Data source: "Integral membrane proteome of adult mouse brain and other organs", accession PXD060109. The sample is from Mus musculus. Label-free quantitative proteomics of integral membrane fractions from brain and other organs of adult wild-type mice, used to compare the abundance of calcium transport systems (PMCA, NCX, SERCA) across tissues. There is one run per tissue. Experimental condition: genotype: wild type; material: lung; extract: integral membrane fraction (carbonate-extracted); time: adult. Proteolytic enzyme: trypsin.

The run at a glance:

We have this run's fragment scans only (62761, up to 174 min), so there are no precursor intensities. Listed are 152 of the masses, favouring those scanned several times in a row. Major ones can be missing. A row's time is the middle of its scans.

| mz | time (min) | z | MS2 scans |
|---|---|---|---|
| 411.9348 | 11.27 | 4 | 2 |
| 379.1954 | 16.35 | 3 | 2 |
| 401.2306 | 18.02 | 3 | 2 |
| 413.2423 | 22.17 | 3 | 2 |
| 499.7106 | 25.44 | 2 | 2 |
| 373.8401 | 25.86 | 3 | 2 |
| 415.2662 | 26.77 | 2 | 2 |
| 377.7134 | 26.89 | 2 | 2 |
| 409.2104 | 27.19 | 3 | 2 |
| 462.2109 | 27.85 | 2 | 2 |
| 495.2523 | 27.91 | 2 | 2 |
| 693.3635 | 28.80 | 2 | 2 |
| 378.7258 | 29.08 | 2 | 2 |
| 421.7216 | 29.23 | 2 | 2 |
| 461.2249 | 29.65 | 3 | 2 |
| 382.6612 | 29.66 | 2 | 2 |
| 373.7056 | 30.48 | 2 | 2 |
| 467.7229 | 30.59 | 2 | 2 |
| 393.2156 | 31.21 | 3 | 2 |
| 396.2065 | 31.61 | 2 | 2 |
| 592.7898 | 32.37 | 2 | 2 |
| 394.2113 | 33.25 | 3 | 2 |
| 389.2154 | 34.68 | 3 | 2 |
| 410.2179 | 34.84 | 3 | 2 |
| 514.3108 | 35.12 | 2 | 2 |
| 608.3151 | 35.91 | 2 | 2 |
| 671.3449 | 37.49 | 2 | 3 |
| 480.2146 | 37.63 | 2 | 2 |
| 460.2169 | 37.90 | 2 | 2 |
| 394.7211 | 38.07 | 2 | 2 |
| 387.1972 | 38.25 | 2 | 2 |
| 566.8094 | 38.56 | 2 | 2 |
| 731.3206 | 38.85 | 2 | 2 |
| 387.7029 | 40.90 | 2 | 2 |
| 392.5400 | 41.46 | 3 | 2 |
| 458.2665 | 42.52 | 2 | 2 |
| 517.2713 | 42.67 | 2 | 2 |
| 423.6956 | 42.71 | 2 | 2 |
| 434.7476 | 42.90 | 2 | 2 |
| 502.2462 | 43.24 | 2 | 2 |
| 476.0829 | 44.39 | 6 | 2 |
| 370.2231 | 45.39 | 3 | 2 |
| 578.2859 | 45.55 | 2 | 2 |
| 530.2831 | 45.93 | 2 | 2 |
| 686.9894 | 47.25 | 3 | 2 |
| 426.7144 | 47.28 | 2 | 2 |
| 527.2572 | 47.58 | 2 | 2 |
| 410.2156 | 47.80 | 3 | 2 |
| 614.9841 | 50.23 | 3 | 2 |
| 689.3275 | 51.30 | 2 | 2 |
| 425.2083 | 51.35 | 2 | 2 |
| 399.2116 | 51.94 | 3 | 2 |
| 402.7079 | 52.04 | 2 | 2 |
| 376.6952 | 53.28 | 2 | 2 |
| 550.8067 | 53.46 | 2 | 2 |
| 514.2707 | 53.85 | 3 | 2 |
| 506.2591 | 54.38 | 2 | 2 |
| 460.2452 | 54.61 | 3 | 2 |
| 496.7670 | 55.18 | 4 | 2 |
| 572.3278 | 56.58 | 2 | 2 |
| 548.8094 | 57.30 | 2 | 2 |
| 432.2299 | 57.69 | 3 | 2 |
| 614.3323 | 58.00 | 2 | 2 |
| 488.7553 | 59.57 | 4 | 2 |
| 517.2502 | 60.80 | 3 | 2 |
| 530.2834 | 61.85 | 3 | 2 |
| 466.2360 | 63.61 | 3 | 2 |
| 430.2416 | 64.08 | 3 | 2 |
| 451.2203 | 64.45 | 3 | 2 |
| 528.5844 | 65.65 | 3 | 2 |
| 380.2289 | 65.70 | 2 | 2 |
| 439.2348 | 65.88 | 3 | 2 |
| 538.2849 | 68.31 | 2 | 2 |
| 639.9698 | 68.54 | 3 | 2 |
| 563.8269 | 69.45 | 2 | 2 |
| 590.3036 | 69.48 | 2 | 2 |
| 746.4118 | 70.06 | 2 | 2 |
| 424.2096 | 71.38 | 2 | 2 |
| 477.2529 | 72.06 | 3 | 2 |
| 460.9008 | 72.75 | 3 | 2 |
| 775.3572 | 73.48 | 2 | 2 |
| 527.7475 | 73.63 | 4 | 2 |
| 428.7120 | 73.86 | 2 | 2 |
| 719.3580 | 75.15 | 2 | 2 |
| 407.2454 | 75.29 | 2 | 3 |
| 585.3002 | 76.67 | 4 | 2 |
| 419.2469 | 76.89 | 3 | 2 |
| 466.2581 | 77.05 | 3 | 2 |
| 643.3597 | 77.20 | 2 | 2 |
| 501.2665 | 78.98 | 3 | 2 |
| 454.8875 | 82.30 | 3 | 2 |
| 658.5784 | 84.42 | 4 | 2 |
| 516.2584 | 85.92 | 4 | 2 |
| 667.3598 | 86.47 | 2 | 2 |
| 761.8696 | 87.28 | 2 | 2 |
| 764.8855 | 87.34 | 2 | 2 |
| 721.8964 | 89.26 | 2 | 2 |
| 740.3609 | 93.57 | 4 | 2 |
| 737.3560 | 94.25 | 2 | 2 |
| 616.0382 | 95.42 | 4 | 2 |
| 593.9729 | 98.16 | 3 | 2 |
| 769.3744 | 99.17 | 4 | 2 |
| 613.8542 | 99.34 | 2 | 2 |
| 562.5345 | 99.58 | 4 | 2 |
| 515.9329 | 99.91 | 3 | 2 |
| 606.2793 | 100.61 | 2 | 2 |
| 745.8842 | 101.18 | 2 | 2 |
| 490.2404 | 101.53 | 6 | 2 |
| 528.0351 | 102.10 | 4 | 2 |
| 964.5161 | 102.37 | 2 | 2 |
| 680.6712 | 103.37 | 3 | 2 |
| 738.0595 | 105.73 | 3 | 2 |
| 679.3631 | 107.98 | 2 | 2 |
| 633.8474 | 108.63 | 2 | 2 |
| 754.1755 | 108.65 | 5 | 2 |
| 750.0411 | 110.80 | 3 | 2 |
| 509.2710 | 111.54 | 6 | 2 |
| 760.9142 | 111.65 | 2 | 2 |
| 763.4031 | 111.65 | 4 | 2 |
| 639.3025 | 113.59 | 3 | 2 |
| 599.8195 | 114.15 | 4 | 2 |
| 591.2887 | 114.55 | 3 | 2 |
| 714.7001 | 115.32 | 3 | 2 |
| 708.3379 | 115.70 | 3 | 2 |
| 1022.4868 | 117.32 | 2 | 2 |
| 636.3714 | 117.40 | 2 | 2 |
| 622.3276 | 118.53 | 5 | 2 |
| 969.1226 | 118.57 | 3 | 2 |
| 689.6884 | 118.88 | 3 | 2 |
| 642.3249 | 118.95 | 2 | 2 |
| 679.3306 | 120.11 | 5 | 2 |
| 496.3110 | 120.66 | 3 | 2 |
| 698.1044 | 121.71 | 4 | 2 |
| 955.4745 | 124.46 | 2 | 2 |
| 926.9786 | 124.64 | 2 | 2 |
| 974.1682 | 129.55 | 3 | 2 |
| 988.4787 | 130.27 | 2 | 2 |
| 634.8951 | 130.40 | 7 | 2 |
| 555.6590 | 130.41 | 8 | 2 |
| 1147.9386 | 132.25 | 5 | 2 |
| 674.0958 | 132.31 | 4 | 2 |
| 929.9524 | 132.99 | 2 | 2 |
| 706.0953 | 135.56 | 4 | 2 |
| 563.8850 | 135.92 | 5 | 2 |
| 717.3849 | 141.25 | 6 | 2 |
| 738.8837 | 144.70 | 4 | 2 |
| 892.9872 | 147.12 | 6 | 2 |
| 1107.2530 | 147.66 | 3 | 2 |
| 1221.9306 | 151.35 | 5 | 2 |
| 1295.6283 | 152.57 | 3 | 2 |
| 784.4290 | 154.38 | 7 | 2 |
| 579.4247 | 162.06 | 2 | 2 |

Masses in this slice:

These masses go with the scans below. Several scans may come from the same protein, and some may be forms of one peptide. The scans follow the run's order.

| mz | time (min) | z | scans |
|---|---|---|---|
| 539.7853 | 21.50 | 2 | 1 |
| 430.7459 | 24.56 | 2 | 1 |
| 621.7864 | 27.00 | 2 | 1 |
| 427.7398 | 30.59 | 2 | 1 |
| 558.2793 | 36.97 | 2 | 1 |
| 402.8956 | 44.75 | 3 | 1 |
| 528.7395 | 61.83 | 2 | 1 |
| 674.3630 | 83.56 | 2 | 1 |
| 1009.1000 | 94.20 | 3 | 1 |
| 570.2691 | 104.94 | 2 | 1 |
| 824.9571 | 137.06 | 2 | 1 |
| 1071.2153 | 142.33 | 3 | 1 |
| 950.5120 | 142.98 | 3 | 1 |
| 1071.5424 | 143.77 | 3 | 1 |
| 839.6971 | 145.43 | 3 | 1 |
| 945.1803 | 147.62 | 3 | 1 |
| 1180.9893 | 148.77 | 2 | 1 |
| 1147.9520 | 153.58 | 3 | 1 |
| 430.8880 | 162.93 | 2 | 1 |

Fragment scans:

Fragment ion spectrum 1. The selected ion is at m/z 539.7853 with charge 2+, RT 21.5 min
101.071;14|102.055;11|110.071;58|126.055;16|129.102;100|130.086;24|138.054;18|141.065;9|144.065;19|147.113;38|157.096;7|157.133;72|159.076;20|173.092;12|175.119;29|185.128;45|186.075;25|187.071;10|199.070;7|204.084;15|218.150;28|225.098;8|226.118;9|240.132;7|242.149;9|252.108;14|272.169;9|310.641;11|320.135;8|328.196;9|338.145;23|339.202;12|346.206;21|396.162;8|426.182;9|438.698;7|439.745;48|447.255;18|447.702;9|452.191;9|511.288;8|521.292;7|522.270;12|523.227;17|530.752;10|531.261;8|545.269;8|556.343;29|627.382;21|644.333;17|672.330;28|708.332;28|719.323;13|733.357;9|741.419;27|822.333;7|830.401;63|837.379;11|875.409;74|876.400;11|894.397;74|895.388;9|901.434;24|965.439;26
Leading candidate: AEHNAPLQAK (firm)
Protein: Xyloside xylosyltransferase 1 (Xxylt1, Q3U4G3)
Explained peaks: y1 147.113 | y2 218.150 | y3 346.206 | y5 556.343 | y6 627.382 | y7 741.419 | y8++ 439.745 | b3 338.145 | b4 452.191 | b5 523.227 | b6++ 310.641 | b7 733.357 | y1-H2O 129.102 | y1-NH3 130.086 | y3-H2O 328.196 | b3-H2O 320.135 | a2 173.092 | internal-PLQ 339.202 | immonium Q 101.071 | immonium E 102.055 | immonium H 110.071

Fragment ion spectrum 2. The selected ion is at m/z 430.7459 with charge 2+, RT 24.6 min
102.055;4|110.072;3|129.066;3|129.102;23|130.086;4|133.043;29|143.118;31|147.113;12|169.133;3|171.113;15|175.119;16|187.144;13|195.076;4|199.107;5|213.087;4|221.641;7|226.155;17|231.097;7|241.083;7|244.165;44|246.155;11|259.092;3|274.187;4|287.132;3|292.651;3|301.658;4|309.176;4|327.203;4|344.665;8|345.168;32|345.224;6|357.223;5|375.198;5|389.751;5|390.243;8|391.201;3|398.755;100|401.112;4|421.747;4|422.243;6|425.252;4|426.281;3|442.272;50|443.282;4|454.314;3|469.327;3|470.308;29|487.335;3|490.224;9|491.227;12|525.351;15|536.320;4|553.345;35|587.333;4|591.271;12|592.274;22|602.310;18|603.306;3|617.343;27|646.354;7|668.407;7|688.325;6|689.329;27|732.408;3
Leading candidate: unidentified

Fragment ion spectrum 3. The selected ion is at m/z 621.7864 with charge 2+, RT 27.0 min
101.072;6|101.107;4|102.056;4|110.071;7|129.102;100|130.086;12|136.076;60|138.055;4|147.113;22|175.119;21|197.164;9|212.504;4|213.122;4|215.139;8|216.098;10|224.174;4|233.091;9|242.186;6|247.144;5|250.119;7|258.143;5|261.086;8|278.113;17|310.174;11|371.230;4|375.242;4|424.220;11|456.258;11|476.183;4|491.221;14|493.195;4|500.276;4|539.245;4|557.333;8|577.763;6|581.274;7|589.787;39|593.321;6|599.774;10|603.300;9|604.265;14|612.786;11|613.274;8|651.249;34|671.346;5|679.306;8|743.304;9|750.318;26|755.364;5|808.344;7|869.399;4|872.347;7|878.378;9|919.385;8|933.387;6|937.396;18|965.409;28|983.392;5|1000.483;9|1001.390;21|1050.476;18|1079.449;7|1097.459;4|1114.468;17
Leading candidate: KLEEGM(ox)DNYK (firm)
Protein: Glutathione S-transferase omega-1 (Gsto1, O09131)
Explained peaks: y1 147.113 | y2 310.174 | y3 424.220 | y4 539.245 | y6 743.304 | y7 872.347 | y8 1001.390 | y9 1114.468 | b2 242.186 | b3 371.230 | b4 500.276 | b8 933.387 | y1-H2O 129.102 | y1-NH3 130.086 | y6-CH4SO 679.306 | y7-CH4SO 808.344 | y8-CH4SO 937.396 | y8-H2O 983.392 | y9-CH4SO 1050.476 | y9-NH3 1097.459 | b2-H2O 224.174 | b8-CH4SO 869.399 | b9-NH3 1079.449 | a1 101.107 | p-CH4SO++ 589.787 | p-H2O++ 612.786 | p-NH3++ 613.274 | immonium E 102.056 | immonium Y 136.076
Apparently also in the isolation window: YNSQVC(cam)GGSDR (2+, m/z 621.76): y1 175.119 | b2 278.113 | y5 491.221 | y6 651.249 | y7 750.318 | y8 878.378 | y9 965.409

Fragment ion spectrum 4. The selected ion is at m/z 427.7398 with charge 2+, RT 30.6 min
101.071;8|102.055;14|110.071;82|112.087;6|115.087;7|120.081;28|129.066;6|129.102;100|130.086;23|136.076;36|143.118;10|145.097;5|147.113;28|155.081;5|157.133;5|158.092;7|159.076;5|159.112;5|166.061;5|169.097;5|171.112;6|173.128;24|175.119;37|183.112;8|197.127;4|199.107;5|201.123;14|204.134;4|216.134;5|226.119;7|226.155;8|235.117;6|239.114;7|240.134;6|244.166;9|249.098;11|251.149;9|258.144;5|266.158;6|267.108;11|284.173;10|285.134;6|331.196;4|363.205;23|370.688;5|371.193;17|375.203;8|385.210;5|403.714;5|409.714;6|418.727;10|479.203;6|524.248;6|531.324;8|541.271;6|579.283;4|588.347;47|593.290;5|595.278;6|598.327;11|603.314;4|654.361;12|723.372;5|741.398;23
Leading candidate: LSLQEHK (good)
Protein: Mitochondrial ubiquitin ligase activator of NFKB 1 (Mul1, Q8VCM5)
Explained peaks: y1 147.113 | y2 284.173 | y4 541.271 | y5 654.361 | y6 741.398 | y6++ 371.193 | b2 201.123 | y1-H2O 129.102 | y1-NH3 130.086 | y4-NH3 524.248 | y6-H2O 723.372 | b2-H2O 183.112 | a2 173.128 | p-H2O++ 418.727 | immonium Q 101.071 | immonium E 102.055 | immonium H 110.071

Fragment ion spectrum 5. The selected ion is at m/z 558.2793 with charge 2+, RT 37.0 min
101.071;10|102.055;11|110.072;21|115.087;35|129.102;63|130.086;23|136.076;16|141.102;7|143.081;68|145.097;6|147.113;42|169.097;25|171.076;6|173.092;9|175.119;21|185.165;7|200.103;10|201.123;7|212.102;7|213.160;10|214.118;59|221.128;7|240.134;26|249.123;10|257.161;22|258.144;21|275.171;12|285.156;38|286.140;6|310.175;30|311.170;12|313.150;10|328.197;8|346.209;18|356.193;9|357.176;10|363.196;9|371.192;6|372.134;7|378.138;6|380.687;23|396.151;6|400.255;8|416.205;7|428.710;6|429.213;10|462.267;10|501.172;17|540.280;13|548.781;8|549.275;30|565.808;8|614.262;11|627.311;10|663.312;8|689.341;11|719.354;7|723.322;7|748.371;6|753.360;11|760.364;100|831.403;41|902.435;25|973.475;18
Leading candidate: AAAAAPNC(cam)ELK (firm)
Protein: Isoform 3 of Natural resistance-associated macrophage protein 2 (Slc11a2, P49282-3)
Explained peaks: y1 147.113 | y4 549.275 | y5 663.312 | y6 760.364 | y6++ 380.687 | y7 831.403 | y7++ 416.205 | y8 902.435 | y9 973.475 | b2 143.081 | b3 214.118 | b4 285.156 | b5 356.193 | y1-H2O 129.102 | y1-NH3 130.086 | a2 115.087 | a4 257.161 | a5 328.197 | internal-AP-CO 141.102 | internal-AP 169.097 | internal-PN 212.102 | internal-AAP 240.134 | internal-AAAP 311.170 | internal-PNC(cam) 372.134 | internal-PNC(cam)EL 614.262 | immonium E 102.055

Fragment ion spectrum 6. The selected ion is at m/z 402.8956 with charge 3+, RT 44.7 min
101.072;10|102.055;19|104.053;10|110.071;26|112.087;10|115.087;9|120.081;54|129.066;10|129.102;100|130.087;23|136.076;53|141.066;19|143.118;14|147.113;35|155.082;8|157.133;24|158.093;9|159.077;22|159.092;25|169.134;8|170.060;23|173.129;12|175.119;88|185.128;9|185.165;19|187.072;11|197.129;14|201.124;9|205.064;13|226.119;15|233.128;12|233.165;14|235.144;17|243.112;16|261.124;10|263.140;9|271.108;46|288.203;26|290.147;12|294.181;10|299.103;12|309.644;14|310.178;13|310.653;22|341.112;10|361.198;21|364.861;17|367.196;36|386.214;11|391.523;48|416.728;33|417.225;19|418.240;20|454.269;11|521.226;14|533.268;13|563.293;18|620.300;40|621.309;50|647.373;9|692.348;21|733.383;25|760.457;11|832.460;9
Leading candidate: GEIFLDEKKK (good)
Protein: Peroxiredoxin-like 2A (Prxl2a, Q9CYH2)
Explained peaks: y1 147.113 | y5 647.373 | y6 760.457 | y7++ 454.269 | b2 187.072 | y1-H2O 129.102 | y1-NH3 130.087 | a2 159.077 | immonium E 102.055 | immonium F 120.081
Apparently also in the isolation window: NPYVLSDKDR (3+, m/z 402.88): y1 175.119 | y2 290.147 | y3 418.240 | y4 533.268 | y5 620.300 | y6 733.383

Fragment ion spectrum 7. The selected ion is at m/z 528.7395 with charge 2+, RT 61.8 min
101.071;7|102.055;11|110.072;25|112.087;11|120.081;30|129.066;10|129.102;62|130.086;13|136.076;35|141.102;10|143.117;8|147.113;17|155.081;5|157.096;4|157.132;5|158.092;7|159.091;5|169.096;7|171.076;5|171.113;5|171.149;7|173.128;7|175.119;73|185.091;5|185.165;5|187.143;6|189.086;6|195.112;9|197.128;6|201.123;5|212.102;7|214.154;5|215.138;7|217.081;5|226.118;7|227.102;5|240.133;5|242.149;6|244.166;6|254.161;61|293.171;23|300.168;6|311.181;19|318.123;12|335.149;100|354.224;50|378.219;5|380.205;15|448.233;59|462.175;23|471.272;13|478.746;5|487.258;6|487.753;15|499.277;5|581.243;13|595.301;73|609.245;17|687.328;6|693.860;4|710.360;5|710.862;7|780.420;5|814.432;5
Leading candidate: RPGC(triox)FLC(cam)R (good)
Protein: Peroxiredoxin-like 2A (Prxl2a, Q9CYH2)
Explained peaks: y1 175.119 | y2 335.149 | y3 448.233 | y4 595.301 | b2 254.161 | b3 311.181 | b4 462.175 | b5 609.245 | y1-NH3 158.092 | y2-NH3 318.123 | b3-H2O 293.171 | internal-PG 155.081 | immonium R-NH3 112.087 | immonium F 120.081

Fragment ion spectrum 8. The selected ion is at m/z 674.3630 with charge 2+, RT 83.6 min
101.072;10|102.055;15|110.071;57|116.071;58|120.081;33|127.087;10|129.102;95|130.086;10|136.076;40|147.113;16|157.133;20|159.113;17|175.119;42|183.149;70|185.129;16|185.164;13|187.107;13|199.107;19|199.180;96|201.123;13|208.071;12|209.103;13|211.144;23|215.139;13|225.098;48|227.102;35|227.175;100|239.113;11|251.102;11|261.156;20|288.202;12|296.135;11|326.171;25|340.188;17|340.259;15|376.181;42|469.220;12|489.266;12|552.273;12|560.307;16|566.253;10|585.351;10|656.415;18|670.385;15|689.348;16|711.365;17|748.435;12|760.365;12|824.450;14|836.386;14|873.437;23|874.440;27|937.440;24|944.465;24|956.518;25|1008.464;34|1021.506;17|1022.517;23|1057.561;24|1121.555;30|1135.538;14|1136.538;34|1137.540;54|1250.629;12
Leading candidate: not identified

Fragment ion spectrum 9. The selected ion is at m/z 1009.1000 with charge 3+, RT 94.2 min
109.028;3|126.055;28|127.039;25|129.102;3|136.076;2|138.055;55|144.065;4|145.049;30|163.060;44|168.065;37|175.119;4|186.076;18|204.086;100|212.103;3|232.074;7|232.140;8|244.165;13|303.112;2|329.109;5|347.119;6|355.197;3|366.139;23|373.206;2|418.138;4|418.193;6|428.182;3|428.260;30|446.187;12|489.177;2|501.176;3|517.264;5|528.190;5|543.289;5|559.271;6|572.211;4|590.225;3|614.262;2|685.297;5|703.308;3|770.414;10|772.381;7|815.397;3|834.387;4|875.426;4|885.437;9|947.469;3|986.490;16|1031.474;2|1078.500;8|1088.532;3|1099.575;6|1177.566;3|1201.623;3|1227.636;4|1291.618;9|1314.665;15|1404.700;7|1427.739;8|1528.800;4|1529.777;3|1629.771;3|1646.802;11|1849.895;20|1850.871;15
Leading candidate: DSSGVINVMLN(HexNAc2Hex6)GSEPK (good)
Protein: ADP-ribosyl cyclase/cyclic ADP-ribose hydrolase 2 (Bst1, Q64277)
Explained peaks: y2 244.165 | y3 373.206 | y5 517.264 | y8 875.426 | y10 1088.532 | y11 1201.623 | b4 347.119 | b5 446.187 | b6 559.271 | b8 772.381 | y1-H2O 129.102 | y3-H2O 355.197 | b4-H2O 329.109 | a5 418.193 | oxonium HexNAc fragment 138.055 | oxonium HexNAc fragment 144.065 | oxonium HexNAc-2H2O 168.065 | oxonium HexNAc-H2O 186.076 | oxonium HexNAc 204.086 | oxonium HexHexNAc 366.139 | oxonium Hex2HexNAc 528.190 | Y0 1646.802 | Y1 1849.895

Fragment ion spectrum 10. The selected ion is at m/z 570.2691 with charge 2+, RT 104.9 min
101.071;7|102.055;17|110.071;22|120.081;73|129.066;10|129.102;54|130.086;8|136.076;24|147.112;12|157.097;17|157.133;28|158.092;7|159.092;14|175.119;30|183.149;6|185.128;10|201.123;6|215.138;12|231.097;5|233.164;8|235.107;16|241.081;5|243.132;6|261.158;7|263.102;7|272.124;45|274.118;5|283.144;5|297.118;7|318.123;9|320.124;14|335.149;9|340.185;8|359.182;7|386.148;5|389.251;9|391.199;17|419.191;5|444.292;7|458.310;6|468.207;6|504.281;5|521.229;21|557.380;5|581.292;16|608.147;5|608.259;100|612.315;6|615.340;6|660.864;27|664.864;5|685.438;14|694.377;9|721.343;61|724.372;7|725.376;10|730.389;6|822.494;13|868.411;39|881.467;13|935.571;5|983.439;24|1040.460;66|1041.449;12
Leading candidate: VGDFLSWC(cam)R (firm)
Protein: ADP-ribosyl cyclase/cyclic ADP-ribose hydrolase 2 (Bst1, Q64277)
Explained peaks: y1 175.119 | y2 335.149 | y3 521.229 | y4 608.259 | y5 721.343 | y6 868.411 | y7 983.439 | y8 1040.460 | b2 157.097 | b3 272.124 | b4 419.191 | y1-NH3 158.092 | y2-NH3 318.123 | a2 129.102 | a4 391.199 | internal-LS 201.123 | internal-FL-CO 233.164 | internal-DF-CO 235.107 | internal-FL 261.158 | internal-DF 263.102 | internal-SW 274.118 | internal-GDF 320.124 | immonium F 120.081 | immonium W 159.092

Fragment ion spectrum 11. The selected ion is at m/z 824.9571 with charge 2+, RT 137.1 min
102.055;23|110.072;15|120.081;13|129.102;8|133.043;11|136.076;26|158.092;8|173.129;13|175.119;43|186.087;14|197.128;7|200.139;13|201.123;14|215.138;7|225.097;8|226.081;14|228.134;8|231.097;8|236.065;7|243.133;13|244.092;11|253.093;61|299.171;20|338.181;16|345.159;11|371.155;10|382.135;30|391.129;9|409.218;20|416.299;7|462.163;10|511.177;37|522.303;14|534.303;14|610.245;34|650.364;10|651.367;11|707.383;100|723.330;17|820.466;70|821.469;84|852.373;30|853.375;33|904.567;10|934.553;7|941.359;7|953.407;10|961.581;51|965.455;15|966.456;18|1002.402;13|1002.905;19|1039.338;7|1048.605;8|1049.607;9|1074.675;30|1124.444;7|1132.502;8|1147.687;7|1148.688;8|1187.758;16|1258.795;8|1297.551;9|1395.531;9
Leading candidate: TEC(cam)ALLGFLLDLKR (firm)
Protein: Plasma membrane calcium-transporting ATPase 1 (Atp2b1, G5E829)
Explained peaks: y1 175.119 | y3 416.299 | y7 904.567 | y8 961.581 | y9 1074.675 | y10 1187.758 | y11 1258.795 | b2 231.097 | b3 391.129 | b4 462.163 | y1-NH3 158.092 | immonium E 102.055 | immonium F 120.081 | immonium C(cam) 133.043

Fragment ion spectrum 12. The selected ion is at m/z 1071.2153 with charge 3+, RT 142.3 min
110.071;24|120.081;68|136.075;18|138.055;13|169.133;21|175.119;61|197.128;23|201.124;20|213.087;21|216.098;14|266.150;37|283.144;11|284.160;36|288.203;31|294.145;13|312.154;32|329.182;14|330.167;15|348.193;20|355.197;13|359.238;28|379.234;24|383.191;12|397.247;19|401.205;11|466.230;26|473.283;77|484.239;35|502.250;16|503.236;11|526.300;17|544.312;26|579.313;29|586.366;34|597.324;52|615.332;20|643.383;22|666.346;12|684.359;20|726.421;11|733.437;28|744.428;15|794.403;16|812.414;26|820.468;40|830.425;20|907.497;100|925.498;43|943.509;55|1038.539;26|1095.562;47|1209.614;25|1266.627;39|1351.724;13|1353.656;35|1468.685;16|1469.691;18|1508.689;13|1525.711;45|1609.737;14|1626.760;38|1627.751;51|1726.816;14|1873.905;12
Leading candidate: ETVATLSQIPVSIFVTGDSGNGMSSFINALR (firm)
Protein: Immunity-related GTPase family M protein 1 (Irgm1, Q60766)
Explained peaks: y1 175.119 | y2 288.203 | y3 359.238 | y4 473.283 | y5 586.366 | y6 733.437 | y7 820.468 | y8 907.497 | y9 1038.539 | y10 1095.562 | y11 1209.614 | y12 1266.627 | y13 1353.656 | y14 1468.685 | y15 1525.711 | y16 1626.760 | b3 330.167 | b4 401.205 | b5 502.250 | b6 615.332 | b8 830.425 | b9 943.509 | y15-NH3 1508.689 | y16-NH3 1609.737 | b2-H2O 213.087 | b3-H2O 312.154 | b4-H2O 383.191 | b5-H2O 484.239 | b6-H2O 597.324 | b7-H2O 684.359 | b8-H2O 812.414 | b9-H2O 925.498 | internal-PV-CO 169.133 | internal-PV 197.128 | internal-TV 201.124 | internal-SQ 216.098 | internal-PVS-H2O 266.150 | internal-PVS 284.160 | internal-LSQ 329.182 | internal-SIF 348.193 | internal-IPVS 397.247 | internal-PVSIF 544.312 | internal-PVSIFV 643.383 | immonium F 120.081 | y14 M+1 1469.691 | y16 M+1 1627.751

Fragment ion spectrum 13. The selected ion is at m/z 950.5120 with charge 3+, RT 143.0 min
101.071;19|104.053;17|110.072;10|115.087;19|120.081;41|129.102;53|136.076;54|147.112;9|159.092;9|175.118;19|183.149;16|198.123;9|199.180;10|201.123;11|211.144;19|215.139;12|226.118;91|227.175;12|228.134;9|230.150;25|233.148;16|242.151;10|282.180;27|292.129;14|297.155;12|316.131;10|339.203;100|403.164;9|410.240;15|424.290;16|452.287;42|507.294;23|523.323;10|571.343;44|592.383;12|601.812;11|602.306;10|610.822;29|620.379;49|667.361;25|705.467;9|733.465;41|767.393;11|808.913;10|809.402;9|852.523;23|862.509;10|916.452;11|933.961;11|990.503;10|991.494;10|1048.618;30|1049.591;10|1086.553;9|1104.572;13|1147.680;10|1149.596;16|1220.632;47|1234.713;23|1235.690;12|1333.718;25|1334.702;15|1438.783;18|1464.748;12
Leading candidate: TKPNLM(ox)FSTLAIMSTMTLPLAPQLIT (good)
Protein: NADH-ubiquinone oxidoreductase chain 2 (mt-Nd2, P03893)
Explained peaks: y2 233.148 | y5 571.343 | y8 852.523 | b2 230.150 | b10 1149.596 | b11 1220.632 | b11++ 610.822 | b12 1333.718 | b12++ 667.361 | b13 1464.748 | b20++ 1104.572 | y2-H2O 215.139 | b11-H2O++ 601.812 | b11-NH3++ 602.306 | b14-H2O++ 767.393 | b17-H2O++ 933.961 | b18-H2O++ 990.503 | internal-PLA 282.180 | internal-APQ 297.155 | internal-PQL 339.203 | internal-LAPQ 410.240 | internal-PQLI 452.287 | internal-PLAPQ 507.294 | internal-PLAPQL 620.379 | immonium Q 101.071 | immonium M 104.053 | immonium F 120.081

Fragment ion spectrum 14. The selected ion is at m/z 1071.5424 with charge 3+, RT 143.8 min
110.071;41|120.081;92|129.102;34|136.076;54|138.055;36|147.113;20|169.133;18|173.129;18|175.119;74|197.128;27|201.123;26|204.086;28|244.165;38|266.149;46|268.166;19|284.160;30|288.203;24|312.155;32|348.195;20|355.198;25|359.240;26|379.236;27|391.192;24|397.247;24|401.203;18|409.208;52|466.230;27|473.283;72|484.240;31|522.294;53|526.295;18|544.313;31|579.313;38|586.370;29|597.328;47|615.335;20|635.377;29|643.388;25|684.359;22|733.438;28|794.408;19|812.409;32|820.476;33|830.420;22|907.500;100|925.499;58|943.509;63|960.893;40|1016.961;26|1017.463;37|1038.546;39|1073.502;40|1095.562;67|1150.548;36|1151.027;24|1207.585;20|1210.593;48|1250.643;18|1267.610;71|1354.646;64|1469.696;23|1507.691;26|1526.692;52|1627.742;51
Relative to scan 12, this peptide measures about 0.98 Da heavier. Recurring here: that scan's y3, y4, y5, y6, y7, y8, y9 and y10. Shifted by that mass: that scan's y11 to 1210.593, y12 to 1267.610, y13 to 1354.646, y15 to 1526.692, y16 to 1627.742.
Leading candidate: ETVATLSQIPVSIFVTGDSGN(deam)GMSSFINALR (firm)
Protein: Immunity-related GTPase family M protein 1 (Irgm1, Q60766)
Explained peaks: y1 175.119 | y2 288.203 | y3 359.240 | y4 473.283 | y5 586.370 | y6 733.438 | y7 820.476 | y8 907.500 | y9 1038.546 | y10 1095.562 | y11 1210.593 | y12 1267.610 | y13 1354.646 | y15 1526.692 | y16 1627.742 | b4 401.203 | b6 615.335 | b8 830.420 | b9 943.509 | b3-H2O 312.155 | b5-H2O 484.240 | b6-H2O 597.328 | b7-H2O 684.359 | b8-H2O 812.409 | b9-H2O 925.499 | internal-PV-CO 169.133 | internal-TV-CO 173.129 | internal-PV 197.128 | internal-TV 201.123 | internal-PVS-H2O 266.149 | internal-PVS 284.160 | internal-SIF 348.195 | internal-IPVS 397.247 | internal-PVSIF 544.313 | immonium F 120.081

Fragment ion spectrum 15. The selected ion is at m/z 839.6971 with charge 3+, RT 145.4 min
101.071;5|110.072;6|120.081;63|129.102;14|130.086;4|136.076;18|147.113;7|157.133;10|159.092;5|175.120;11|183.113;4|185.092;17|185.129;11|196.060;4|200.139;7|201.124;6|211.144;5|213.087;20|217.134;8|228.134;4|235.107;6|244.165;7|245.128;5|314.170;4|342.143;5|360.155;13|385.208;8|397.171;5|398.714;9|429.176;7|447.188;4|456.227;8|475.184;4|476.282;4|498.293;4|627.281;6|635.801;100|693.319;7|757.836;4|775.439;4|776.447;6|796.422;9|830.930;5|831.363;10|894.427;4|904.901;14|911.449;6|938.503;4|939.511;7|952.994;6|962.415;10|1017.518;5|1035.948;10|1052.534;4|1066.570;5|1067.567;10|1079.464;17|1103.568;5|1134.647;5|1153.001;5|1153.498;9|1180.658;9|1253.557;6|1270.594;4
Leading candidate: DPFSFDFFEDPFDDFFGNRR (firm)
Protein: DnaJ homolog subfamily B member 6 (Dnajb6, O54946)
Explained peaks: y1 175.120 | y6 796.422 | y6++ 398.714 | y7 911.449 | y7++ 456.227 | y10 1270.594 | y10++ 635.801 | y11++ 693.319 | y12++ 757.836 | y13++ 831.363 | y14++ 904.901 | y15++ 962.415 | y16++ 1035.948 | y17++ 1079.464 | y18++ 1153.001 | b2 213.087 | b3 360.155 | b4 447.188 | y7-NH3 894.427 | y10-NH3 1253.557 | y10-NH3++ 627.281 | b3-H2O 342.143 | b4-H2O 429.176 | a2 185.092 | internal-PF-CO 217.134 | internal-FS 235.107 | internal-PF 245.128 | internal-DPFD 475.184 | immonium F 120.081 | y18++ M+1 1153.498

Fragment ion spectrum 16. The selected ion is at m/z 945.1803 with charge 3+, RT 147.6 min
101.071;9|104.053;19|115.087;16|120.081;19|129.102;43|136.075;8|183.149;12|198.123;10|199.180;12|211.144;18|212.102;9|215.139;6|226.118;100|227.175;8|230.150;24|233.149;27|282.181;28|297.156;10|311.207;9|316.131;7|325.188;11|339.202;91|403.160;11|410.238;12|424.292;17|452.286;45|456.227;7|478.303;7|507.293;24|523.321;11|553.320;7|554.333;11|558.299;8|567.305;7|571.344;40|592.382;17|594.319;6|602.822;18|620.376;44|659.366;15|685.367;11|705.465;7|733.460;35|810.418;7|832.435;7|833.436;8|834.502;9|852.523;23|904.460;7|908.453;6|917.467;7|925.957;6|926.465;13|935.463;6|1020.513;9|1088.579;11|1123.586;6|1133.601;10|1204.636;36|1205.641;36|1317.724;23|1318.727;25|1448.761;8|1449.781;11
Compared with scan 13, the neutral mass is about 16.00 Da lighter. Recurring here: scan 13's b2, y2, y5 and y8. Shifted by that mass, divided by the ion's charge: scan 13's b10 to 1133.601, b11 to 1204.636, b11++ to 602.822, b12 to 1317.724, b12++ to 659.366.
Leading candidate: TKPNLMFSTLAIMSTMTLPLAPQLIT (good)
Protein: NADH-ubiquinone oxidoreductase chain 2 (mt-Nd2, P03893)
Explained peaks: y2 233.149 | y5 571.344 | y8 852.523 | b2 230.150 | b5 554.333 | b6 685.367 | b7 832.435 | b9 1020.513 | b10 1133.601 | b10++ 567.305 | b11 1204.636 | b11++ 602.822 | b12 1317.724 | b12++ 659.366 | b13 1448.761 | y2-H2O 215.139 | y8-H2O 834.502 | b10-H2O++ 558.299 | b15-NH3++ 810.418 | b17-H2O++ 925.957 | b17-NH3++ 926.465 | b21-NH3++ 1123.586 | internal-PLA 282.181 | internal-APQ 297.156 | internal-PNL 325.188 | internal-PQL 339.202 | internal-LAPQ 410.238 | internal-PQLI 452.286 | internal-PNLM 456.227 | internal-PLAPQ 507.293 | internal-PLAPQL 620.376 | immonium Q 101.071 | immonium M 104.053 | immonium F 120.081 | b7 M+1 833.436 | b11 M+1 1205.641 | b12 M+1 1318.727

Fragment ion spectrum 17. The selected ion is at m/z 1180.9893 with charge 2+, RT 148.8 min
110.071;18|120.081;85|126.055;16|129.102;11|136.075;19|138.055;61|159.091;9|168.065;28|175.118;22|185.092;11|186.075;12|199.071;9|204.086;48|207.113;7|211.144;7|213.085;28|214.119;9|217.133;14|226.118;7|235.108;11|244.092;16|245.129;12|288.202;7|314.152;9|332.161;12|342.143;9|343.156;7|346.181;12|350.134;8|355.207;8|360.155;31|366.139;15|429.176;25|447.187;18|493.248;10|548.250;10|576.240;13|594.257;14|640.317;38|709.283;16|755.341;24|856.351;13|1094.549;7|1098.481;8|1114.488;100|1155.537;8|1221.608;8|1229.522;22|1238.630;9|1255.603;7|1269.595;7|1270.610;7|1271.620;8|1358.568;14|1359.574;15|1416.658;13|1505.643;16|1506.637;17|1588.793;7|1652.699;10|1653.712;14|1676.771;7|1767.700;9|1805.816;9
Against scan 15, this peptide measures about 156.11 Da lighter. The peaks in common include scan 15's b2, b3, b4 and y1. Moved by the same mass: scan 15's y6 to 640.317 (y5 here), y7 to 755.341 (y6 here), y10 to 1114.488 (y9 here).
Leading candidate: DPFSFDFFEDPFDDFFGNR (firm)
Protein: DnaJ homolog subfamily B member 6 (Dnajb6, O54946)
Explained peaks: y1 175.118 | y3 346.181 | y4 493.248 | y5 640.317 | y6 755.341 | y9 1114.488 | y10 1229.522 | y11 1358.568 | y12 1505.643 | y13 1652.699 | y14 1767.700 | b2 213.085 | b3 360.155 | b4 447.187 | b5 594.257 | b6 709.283 | b7 856.351 | b3-H2O 342.143 | b4-H2O 429.176 | b5-H2O 576.240 | a2 185.092 | a3 332.161 | internal-FS-CO 207.113 | internal-PF-CO 217.133 | internal-FS 235.108 | internal-PF 245.129 | internal-SFD 350.134 | immonium F 120.081 | y11 M+1 1359.574 | y12 M+1 1506.637 | y13 M+1 1653.712

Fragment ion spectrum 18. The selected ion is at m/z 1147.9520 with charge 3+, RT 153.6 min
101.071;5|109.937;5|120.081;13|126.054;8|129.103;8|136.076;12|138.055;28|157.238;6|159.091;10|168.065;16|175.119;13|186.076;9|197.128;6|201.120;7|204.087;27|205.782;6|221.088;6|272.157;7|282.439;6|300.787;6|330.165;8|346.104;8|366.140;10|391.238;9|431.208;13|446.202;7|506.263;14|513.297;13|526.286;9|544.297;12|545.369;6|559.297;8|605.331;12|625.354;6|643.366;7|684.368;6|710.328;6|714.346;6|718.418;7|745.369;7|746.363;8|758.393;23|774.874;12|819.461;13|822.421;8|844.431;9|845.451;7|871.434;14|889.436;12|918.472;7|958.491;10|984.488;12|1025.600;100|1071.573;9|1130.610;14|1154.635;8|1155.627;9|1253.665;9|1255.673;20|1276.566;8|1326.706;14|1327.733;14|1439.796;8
Leading candidate: AVQM(ox)LWVNLIM(ox)DTLASLALATEPPTESLLLR (good)
Protein: Plasma membrane calcium-transporting ATPase 1 (Atp2b1, G5E829)
Explained peaks: y1 175.119 | y9 1025.600 | y9++ 513.297 | y10 1154.635 | y11 1255.673 | y12 1326.706 | y13 1439.796 | b4 446.202 | b5 559.297 | b6 745.369 | b7 844.431 | b8 958.491 | b9 1071.573 | internal-LAS 272.157 | internal-DTL 330.165 | internal-TESL 431.208 | immonium Q 101.071 | immonium W 159.091

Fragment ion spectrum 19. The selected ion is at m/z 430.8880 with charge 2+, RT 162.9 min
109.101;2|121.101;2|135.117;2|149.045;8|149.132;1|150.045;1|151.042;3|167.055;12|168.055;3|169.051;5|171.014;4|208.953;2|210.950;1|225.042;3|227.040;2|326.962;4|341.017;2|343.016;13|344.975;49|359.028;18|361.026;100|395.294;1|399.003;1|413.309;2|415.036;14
Leading candidate: unassigned

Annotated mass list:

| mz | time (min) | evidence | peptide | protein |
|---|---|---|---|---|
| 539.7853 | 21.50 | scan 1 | AEHNAPLQAK | Xxylt1 |
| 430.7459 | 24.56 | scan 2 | not assigned | - |
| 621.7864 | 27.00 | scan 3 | KLEEGM(ox)DNYK | Gsto1 |
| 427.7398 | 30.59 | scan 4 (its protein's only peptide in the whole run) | LSLQEHK | Mul1 (rests on one peptide) |
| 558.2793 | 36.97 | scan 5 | AAAAAPNC(cam)ELK | Slc11a2 |
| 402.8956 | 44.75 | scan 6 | GEIFLDEKKK | Prxl2a |
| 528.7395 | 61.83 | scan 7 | RPGC(triox)FLC(cam)R | Prxl2a |
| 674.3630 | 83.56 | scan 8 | not assigned | - |
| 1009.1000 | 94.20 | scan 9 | DSSGVINVMLN(HexNAc2Hex6)GSEPK | Bst1 |
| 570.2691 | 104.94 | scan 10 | VGDFLSWC(cam)R | Bst1 |
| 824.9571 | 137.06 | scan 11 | TEC(cam)ALLGFLLDLKR | Atp2b1 |
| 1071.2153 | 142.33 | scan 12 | ETVATLSQIPVSIFVTGDSGNGMSSFINALR | Irgm1 |
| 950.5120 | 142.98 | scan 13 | TKPNLM(ox)FSTLAIMSTMTLPLAPQLIT | mt-Nd2 |
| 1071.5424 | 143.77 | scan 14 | ETVATLSQIPVSIFVTGDSGN(deam)GMSSFINALR | Irgm1 |
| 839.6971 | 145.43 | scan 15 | DPFSFDFFEDPFDDFFGNRR | Dnajb6 |
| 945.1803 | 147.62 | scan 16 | TKPNLMFSTLAIMSTMTLPLAPQLIT | mt-Nd2 |
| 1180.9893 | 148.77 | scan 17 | DPFSFDFFEDPFDDFFGNR | Dnajb6 |
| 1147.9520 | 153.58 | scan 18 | AVQM(ox)LWVNLIM(ox)DTLASLALATEPPTESLLLR | Atp2b1 |
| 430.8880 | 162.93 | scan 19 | not assigned | - |

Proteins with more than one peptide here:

- Scans 6 and 7: 2 peptides of Peroxiredoxin-like 2A (Prxl2a, Q9CYH2). These scans cover residues 71-78 and 119-128 of its 218 residues.
- Scans 9 and 10: 2 peptides of ADP-ribosyl cyclase/cyclic ADP-ribose hydrolase 2 (Bst1, Q64277). These scans cover residues 130-138 and 175-190 of its 311 residues.
- Scans 11 and 18: 2 peptides of Plasma membrane calcium-transporting ATPase 1 (Atp2b1, G5E829). These scans cover residues 545-558 and 884-914 of its 1220 residues.
- Scans 15 and 17: 2 peptides of DnaJ homolog subfamily B member 6 (Dnajb6, O54946). These scans cover residues 109-128 of its 365 residues.